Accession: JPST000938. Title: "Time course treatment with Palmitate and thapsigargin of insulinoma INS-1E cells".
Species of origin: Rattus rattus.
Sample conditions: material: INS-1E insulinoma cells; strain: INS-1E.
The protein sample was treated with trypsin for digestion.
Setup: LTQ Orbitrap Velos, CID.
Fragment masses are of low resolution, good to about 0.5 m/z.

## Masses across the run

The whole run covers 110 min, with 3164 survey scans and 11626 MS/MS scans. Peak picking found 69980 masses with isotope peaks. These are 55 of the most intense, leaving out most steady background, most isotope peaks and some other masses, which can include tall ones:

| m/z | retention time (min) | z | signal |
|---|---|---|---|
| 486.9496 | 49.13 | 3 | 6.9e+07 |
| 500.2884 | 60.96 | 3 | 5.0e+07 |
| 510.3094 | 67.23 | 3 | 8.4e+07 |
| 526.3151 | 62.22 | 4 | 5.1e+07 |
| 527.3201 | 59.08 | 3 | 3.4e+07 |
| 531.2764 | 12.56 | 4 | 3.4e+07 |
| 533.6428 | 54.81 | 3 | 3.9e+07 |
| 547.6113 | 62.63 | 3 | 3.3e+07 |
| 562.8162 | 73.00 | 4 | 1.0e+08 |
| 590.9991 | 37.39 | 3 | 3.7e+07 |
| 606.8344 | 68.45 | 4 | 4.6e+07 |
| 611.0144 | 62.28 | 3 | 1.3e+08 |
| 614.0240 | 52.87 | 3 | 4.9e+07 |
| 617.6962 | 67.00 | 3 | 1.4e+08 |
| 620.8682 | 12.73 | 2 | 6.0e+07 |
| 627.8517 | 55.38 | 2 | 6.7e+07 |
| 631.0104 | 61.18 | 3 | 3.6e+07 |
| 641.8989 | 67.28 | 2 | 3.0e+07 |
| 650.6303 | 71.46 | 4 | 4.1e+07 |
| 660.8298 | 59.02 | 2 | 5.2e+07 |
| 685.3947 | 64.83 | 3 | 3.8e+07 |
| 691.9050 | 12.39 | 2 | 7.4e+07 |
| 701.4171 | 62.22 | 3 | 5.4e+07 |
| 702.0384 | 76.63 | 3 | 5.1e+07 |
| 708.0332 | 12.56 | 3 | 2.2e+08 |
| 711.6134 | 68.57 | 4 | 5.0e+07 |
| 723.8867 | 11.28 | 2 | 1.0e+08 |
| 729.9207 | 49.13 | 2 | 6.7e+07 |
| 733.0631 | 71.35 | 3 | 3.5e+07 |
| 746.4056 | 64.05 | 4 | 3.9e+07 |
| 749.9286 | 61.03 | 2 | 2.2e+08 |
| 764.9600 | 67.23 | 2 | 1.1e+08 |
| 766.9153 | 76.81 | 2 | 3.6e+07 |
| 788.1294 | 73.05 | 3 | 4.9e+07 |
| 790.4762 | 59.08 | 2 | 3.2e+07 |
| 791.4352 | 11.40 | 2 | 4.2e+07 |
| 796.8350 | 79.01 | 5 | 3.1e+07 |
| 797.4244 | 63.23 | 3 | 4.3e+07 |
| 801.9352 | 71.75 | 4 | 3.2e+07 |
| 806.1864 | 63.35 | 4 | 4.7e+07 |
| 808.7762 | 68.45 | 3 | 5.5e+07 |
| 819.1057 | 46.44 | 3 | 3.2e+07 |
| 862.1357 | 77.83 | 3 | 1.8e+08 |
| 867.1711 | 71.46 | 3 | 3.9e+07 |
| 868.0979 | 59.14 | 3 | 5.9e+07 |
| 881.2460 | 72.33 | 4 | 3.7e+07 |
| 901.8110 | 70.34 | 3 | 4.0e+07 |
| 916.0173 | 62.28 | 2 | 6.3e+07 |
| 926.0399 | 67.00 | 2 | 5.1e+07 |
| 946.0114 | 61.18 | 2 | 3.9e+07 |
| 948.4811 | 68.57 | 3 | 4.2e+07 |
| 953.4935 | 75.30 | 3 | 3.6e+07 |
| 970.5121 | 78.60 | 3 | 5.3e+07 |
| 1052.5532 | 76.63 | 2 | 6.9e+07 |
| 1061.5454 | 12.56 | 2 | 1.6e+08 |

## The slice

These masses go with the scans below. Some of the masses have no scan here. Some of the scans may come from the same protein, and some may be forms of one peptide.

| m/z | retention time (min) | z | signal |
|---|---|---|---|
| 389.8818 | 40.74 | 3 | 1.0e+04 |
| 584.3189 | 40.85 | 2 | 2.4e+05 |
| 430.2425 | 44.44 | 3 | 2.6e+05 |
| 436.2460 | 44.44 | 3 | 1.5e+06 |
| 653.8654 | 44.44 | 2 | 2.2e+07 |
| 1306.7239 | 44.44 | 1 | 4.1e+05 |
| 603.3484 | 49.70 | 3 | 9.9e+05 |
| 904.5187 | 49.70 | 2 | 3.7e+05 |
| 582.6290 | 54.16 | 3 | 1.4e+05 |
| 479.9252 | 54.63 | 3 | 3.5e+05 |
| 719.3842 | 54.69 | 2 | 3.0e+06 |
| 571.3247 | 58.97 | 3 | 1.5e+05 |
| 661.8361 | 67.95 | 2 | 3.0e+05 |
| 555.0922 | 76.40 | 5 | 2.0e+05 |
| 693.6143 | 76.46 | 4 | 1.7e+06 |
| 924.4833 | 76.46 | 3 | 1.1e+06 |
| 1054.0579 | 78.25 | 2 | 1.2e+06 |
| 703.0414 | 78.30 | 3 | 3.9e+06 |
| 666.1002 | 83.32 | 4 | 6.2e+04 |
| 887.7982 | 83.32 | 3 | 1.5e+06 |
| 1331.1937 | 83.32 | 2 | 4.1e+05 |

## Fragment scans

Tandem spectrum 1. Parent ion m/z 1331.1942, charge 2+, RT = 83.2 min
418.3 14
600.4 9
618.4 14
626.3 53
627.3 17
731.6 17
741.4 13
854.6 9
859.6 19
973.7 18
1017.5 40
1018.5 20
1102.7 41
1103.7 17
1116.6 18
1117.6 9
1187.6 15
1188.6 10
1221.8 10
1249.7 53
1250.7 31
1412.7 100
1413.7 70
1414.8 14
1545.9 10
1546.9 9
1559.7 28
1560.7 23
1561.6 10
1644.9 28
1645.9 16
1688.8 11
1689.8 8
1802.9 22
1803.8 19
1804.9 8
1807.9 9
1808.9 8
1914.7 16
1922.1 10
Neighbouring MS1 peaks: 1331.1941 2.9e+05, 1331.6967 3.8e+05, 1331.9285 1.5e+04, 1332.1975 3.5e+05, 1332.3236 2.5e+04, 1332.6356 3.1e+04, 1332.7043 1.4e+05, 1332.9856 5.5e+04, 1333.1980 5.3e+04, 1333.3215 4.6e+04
Peptide candidates:
1) (itraq8)-ISLLQNEFPQAVYIDSYNSR, probability 99%
Ion assignments: 418.3 b1, 600.4 b3-H2O, 618.4 b3, 626.3 y5, 627.3 y5 13C, 731.6 b4, 741.4 y6, 854.6 y7, 859.6 b5, 973.7 b6, 1017.5 y8, 1018.5 y8 13C, 1102.7 b7, 1103.7 b7 13C, 1116.6 y9, 1117.6 y9 13C, 1187.6 y10, 1188.6 y10 13C, 1221.8 a8, 1249.7 b8, 1250.7 b8 13C, 1412.7 y12, 1413.7 y12 13C, 1545.9 b11, 1546.9 b11 13C, 1559.7 y13, 1560.7 y13 13C, 1644.9 b12, 1645.9 b12 13C, 1688.8 y14, 1689.8 y14 13C, 1802.9 y15, 1803.8 y15 13C, 1807.9 b13, 1808.9 b13 13C

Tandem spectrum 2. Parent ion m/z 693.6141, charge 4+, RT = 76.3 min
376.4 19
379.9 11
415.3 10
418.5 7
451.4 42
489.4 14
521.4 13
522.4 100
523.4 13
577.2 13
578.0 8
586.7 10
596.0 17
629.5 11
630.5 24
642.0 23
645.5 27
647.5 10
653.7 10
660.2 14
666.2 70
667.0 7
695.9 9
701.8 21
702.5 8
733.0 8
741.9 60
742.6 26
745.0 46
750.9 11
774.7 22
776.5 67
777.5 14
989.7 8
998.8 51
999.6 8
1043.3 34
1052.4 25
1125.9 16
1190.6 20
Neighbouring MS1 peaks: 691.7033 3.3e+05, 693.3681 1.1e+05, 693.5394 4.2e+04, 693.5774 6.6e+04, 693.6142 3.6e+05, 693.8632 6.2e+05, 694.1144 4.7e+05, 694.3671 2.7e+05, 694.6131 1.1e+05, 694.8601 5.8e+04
Peptide candidates:
1) (itraq8)-AIGTEPDSDVLSEIM(ox)HSFAK(itraq8), probability 99%
Ion assignments: 376.4 b1, 451.4 y1, 489.4 b2, 522.4 y2, 523.4 y2 13C, 629.5 b4-H2O, 642.0 y8++, 645.5 b10++, 647.5 b4, 666.2 y15+++, 701.8 b11++, 733.0 y10-H2O++, 741.9 y10++, 776.5 b5, 777.5 b5 13C, 989.7 y15-H2O++, 998.8 y15++, 1043.3 b17-H2O++, 1052.4 b17++, 1125.9 b18++, 1190.6 b9

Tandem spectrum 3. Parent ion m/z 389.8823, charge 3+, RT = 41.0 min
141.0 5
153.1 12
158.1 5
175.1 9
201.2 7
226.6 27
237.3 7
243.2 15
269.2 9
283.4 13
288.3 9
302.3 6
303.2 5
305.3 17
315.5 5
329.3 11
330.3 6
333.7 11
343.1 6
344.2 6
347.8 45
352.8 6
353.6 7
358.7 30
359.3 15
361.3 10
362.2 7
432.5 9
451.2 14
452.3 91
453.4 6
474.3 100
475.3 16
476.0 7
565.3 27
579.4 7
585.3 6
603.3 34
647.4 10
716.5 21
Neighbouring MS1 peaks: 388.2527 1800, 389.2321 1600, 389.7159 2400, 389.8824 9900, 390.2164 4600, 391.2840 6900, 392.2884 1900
Peptide candidates:
1) (itraq8)-M(ox)IEDAIR, probability 99%
Ion assignments: 158.1 y1-NH3, 175.1 y1, 283.4 b2++, 288.3 y2, 302.3 y5++, 347.8 b3++, 358.7 y6++, 359.3 y3, 452.3 b1, 453.4 b1 13C, 474.3 y4, 475.3 y4 13C, 565.3 b2, 585.3 y5-H2O, 603.3 y5, 716.5 y6

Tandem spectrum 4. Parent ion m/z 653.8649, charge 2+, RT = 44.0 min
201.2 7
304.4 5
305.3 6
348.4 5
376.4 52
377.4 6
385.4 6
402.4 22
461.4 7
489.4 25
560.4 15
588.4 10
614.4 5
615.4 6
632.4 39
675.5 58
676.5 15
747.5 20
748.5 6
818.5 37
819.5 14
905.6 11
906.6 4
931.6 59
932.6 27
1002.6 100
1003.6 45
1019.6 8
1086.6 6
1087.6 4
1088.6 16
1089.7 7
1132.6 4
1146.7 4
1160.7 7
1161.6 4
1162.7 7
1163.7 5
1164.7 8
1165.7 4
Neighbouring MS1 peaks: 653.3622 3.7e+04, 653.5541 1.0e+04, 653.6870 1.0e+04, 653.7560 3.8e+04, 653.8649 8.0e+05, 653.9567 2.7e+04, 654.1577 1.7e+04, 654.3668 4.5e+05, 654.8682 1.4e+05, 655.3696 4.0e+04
Peptide candidates:
1) (itraq8)-ALADTENLR, probability 99%
Ion assignments: 348.4 a1, 376.4 b1, 377.4 b1 13C, 385.4 y3-NH3, 402.4 y3, 461.4 a2, 489.4 b2, 560.4 b3, 614.4 y5-H2O, 615.4 y5-NH3, 632.4 y5, 675.5 b4, 676.5 b4 13C, 747.5 y6, 748.5 y6 13C, 818.5 y7, 819.5 y7 13C, 905.6 b6, 906.6 b6 13C, 931.6 y8, 932.6 y8 13C, 1002.6 b7-NH3, 1003.6 b7-NH3 13C, 1019.6 b7, 1132.6 b8

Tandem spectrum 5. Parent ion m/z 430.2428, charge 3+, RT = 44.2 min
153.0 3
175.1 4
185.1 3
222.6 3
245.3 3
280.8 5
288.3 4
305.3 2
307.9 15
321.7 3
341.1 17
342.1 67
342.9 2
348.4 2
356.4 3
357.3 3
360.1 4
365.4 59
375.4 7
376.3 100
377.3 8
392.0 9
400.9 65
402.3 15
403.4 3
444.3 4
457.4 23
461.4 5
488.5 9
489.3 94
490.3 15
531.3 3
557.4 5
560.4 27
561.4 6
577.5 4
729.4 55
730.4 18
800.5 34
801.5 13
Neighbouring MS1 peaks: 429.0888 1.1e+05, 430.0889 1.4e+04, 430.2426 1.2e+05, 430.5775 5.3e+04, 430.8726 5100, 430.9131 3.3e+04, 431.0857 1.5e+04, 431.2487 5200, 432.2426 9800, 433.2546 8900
Compared with scan 4, the neutral mass is about 18.01 Da lighter. Shared peaks include scan 4's b1, b2, b3 and y3. Shifted by that mass: that scan's y6 to 729.4, y7 to 800.5.
Peptide candidates:
1) (itraq8)-ALADT(-h2o)ENLR, probability 55%
2) (itraq8)-ALAD(-h2o)TENLR, probability 30%
Ion assignments under the best match: 175.1 y1, 288.3 y2, 307.9 y5++, 348.4 a1, 365.4 y6++, 376.3 b1, 377.3 b1 13C, 400.9 y7++, 402.3 y3, 403.4 y3 13C, 444.3 b6++, 457.4 y8++, 461.4 a2, 489.3 b2, 490.3 b2 13C, 531.3 y4, 560.4 b3, 561.4 b3 13C, 729.4 y6, 730.4 y6 13C, 800.5 y7, 801.5 y7 13C

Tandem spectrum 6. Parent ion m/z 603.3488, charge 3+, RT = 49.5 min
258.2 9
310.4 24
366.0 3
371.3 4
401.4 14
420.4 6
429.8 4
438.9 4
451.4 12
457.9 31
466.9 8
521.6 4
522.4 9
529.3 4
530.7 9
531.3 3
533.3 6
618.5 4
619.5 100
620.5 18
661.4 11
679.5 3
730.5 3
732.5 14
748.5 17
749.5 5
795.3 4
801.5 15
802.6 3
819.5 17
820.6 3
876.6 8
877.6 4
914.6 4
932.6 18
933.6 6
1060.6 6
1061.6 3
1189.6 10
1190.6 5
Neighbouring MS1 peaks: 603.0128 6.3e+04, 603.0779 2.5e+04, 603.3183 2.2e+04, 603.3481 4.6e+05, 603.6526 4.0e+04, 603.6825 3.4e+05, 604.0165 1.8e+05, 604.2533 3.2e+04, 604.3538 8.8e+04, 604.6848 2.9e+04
Peptide candidates:
1) (itraq8)-DLQASLQEPAK(itraq8), probability 99%
Ion assignments: 310.4 y3++, 401.4 b5-H2O++, 420.4 b1, 429.8 y5-H2O++, 438.9 y5++, 451.4 y1, 457.9 b6-H2O++, 466.9 b6++, 522.4 y2, 530.7 b7++ or y7-NH3++, 533.3 b2, 619.5 y3, 620.5 y3 13C, 661.4 b3, 679.5 b10++, 730.5 y4-H2O, 732.5 b4, 748.5 y4, 749.5 y4 13C, 801.5 b5-H2O, 802.6 b5-H2O 13C, 819.5 b5, 820.6 b5 13C, 876.6 y5, 877.6 y5 13C, 914.6 b6-H2O, 932.6 b6, 933.6 b6 13C, 1060.6 b7, 1061.6 b7 13C, 1189.6 b8, 1190.6 b8 13C

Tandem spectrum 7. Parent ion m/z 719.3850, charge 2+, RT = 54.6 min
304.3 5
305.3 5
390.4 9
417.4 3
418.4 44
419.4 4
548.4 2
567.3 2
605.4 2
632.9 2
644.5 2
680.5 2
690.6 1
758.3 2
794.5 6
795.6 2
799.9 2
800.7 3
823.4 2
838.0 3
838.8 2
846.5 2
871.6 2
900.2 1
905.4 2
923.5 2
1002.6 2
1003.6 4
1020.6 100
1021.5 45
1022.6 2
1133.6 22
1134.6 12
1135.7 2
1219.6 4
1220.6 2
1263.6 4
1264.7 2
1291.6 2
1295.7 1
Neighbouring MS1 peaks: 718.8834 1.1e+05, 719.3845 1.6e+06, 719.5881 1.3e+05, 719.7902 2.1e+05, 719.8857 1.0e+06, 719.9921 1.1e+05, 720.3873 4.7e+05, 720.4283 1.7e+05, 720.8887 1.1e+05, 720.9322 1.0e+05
Peptide candidates:
1) (itraq8)-LPENLYNDR, probability 99%
Ion assignments: 390.4 a1, 418.4 b1, 419.4 b1 13C, 644.5 b3, 680.5 y5, 794.5 y6, 795.6 y6 13C, 871.6 b5, 905.4 y7-H2O, 1002.6 y8-H2O, 1003.6 y8-NH3, 1020.6 y8, 1021.5 y8 13C, 1263.6 b8, 1264.7 b8 13C

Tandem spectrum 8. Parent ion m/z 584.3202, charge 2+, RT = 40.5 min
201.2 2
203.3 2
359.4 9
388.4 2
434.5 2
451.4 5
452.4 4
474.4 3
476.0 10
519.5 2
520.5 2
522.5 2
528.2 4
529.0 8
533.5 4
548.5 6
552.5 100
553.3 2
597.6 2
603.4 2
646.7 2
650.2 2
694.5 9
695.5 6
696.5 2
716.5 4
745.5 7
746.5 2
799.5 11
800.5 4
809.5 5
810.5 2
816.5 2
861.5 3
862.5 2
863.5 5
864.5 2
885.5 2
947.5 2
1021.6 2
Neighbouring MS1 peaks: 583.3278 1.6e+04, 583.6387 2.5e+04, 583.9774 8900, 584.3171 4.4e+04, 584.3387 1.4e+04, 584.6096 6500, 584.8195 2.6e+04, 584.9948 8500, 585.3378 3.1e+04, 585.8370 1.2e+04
Same neutral mass as scan 3, at another charge and at about the same time. Shared peaks include that scan's y3, y4 and y6.
Peptide candidates:
1) (itraq8)-M(ox)IEDAIR, probability 90%
Ion assignments: 359.4 y3, 474.4 y4, 548.5 b2-NH3, 694.5 b3, 716.5 y6, 809.5 b4, 810.5 b4 13C, 863.5 b5-NH3, 864.5 b5-NH3 13C

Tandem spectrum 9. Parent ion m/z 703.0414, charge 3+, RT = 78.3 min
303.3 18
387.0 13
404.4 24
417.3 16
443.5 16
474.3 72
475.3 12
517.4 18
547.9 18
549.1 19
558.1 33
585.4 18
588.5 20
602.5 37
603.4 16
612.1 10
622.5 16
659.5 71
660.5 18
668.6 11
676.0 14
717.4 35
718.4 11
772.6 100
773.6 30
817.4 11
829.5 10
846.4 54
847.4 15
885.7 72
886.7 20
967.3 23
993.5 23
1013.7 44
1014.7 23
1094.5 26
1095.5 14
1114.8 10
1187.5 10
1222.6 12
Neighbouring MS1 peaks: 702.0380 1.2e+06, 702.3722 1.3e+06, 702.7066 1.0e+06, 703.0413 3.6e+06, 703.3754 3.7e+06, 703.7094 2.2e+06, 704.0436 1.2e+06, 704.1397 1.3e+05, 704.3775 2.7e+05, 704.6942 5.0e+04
Peptide candidates:
1) (itraq8)-VIAALLQTM(ox)EDQGNQR, probability 99%
Ion assignments: 303.3 y2, 387.0 b5++, 404.4 b1, 417.3 y3, 443.5 b6++, 474.3 y4, 475.3 y4 13C, 517.4 b2, 547.9 y9++, 549.1 b8-H2O++, 558.1 b8++, 585.4 y5-NH3, 588.5 b3, 602.5 y5, 603.4 y5 13C, 612.1 y10++, 622.5 b9-H2O++, 659.5 b4, 660.5 b4 13C, 668.6 y11++, 717.4 y6, 718.4 y6 13C, 772.6 b5, 773.6 b5 13C, 817.4 b12++, 829.5 y7-NH3, 846.4 y7, 847.4 y7 13C, 885.7 b6, 886.7 b6 13C, 967.3 b15++, 993.5 y8, 1013.7 b7, 1014.7 b7 13C, 1094.5 y9, 1095.5 y9 13C, 1114.8 b8, 1222.6 y10

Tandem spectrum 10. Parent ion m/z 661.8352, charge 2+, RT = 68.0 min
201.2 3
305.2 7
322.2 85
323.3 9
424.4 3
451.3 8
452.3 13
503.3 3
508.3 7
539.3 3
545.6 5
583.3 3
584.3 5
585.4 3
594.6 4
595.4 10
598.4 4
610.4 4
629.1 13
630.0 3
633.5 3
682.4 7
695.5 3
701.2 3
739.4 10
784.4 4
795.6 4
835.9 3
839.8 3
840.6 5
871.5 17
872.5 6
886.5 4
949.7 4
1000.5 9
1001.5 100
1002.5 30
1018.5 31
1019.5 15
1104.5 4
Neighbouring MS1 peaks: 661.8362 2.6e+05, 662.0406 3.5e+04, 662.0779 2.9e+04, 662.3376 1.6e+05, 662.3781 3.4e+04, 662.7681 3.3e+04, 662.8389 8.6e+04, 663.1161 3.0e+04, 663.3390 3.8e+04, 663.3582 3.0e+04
Peptide candidates:
1) (itraq8)-FSAEFDFR, probability 99%
Ion assignments: 305.2 y2-NH3, 322.2 y2, 424.4 a1, 452.3 b1, 539.3 b2, 584.3 y4, 610.4 b3, 695.5 y5-H2O, 739.4 b4, 784.4 y6, 871.5 y7, 872.5 y7 13C, 886.5 b5, 1001.5 b6, 1002.5 b6 13C

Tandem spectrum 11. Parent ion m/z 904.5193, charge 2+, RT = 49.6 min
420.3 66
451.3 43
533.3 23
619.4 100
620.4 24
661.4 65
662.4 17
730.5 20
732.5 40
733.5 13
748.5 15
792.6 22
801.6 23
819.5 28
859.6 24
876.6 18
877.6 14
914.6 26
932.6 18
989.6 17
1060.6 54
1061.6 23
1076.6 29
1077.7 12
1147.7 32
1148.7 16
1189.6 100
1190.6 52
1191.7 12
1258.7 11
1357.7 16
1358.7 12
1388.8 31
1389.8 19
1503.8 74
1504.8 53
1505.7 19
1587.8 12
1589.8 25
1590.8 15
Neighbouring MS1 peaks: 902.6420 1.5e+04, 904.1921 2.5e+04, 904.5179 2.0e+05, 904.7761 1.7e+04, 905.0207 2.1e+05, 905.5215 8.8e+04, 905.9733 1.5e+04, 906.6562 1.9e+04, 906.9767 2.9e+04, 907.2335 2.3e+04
The same neutral mass as scan 6, at another charge and at about the same time. The peaks in common include that scan's b5, b6, b7, b8, y1, y3, y4 and y5.
Peptide candidates:
1) (itraq8)-DLQASLQEPAK(itraq8), probability 99%
Ion assignments: 420.3 b1, 451.3 y1, 533.3 b2, 619.4 y3, 620.4 y3 13C, 661.4 b3, 662.4 b3 13C, 730.5 y4-H2O, 732.5 b4, 733.5 b4 13C, 748.5 y4, 819.5 b5, 859.6 y5-NH3, 876.6 y5, 914.6 b6-H2O, 932.6 b6, 989.6 y6, 1060.6 b7, 1061.6 b7 13C, 1076.6 y7, 1077.7 y7 13C, 1147.7 y8, 1148.7 y8 13C, 1189.6 b8, 1190.6 b8 13C, 1258.7 y9-NH3 or a9, 1357.7 b10, 1358.7 b10 13C, 1388.8 y10, 1389.8 y10 13C

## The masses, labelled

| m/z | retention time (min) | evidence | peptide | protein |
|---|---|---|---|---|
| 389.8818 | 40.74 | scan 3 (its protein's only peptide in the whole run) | (itraq8)-M(ox)IEDAIR | Raf1 (rests on one peptide) |
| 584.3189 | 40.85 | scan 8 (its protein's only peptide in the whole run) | (itraq8)-M(ox)IEDAIR | Raf1 (rests on one peptide) |
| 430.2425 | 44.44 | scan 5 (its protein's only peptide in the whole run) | (itraq8)-ALADT(-h2o)ENLR (site uncertain) | Grpel1 (rests on one peptide) |
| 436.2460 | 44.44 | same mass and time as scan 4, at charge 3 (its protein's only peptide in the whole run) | (itraq8)-ALADTENLR | Grpel1 (rests on one peptide) |
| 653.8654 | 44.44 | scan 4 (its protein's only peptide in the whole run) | (itraq8)-ALADTENLR | Grpel1 (rests on one peptide) |
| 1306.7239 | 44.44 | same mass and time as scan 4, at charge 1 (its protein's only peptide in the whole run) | (itraq8)-ALADTENLR | Grpel1 (rests on one peptide) |
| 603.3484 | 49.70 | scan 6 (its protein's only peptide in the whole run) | (itraq8)-DLQASLQEPAK(itraq8) | Ica1 (rests on one peptide) |
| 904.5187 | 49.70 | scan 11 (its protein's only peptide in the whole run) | (itraq8)-DLQASLQEPAK(itraq8) | Ica1 (rests on one peptide) |
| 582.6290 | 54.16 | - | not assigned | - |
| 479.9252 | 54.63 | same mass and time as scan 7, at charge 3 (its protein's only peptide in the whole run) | (itraq8)-LPENLYNDR | Uqcrb (rests on one peptide) |
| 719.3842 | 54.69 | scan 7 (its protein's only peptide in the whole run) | (itraq8)-LPENLYNDR | Uqcrb (rests on one peptide) |
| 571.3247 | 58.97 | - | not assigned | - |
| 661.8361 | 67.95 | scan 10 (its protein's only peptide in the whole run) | (itraq8)-FSAEFDFR | Pros1 (rests on one peptide) |
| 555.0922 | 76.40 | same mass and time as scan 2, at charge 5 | (itraq8)-AIGTEPDSDVLSEIM(ox)HSFAK(itraq8) | Ipo5 |
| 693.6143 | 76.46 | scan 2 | (itraq8)-AIGTEPDSDVLSEIM(ox)HSFAK(itraq8) | Ipo5 |
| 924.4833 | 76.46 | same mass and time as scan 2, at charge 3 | (itraq8)-AIGTEPDSDVLSEIM(ox)HSFAK(itraq8) | Ipo5 |
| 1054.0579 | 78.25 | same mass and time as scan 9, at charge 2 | (itraq8)-VIAALLQTM(ox)EDQGNQR | Ipo5 |
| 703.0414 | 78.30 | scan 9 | (itraq8)-VIAALLQTM(ox)EDQGNQR | Ipo5 |
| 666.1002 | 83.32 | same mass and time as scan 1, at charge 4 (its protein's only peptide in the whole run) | (itraq8)-ISLLQNEFPQAVYIDSYNSR | Ndufaf3 (rests on one peptide) |
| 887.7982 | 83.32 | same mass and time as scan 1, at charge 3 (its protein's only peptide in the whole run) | (itraq8)-ISLLQNEFPQAVYIDSYNSR | Ndufaf3 (rests on one peptide) |
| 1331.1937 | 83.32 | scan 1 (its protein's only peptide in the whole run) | (itraq8)-ISLLQNEFPQAVYIDSYNSR | Ndufaf3 (rests on one peptide) |

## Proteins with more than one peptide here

- Scans 2 and 9: 2 peptides of Importin 5 (Ipo5, A0ABK0LAL4, Rattus norvegicus). These scans cover residues 587-602 and 901-920 of its 1242 residues.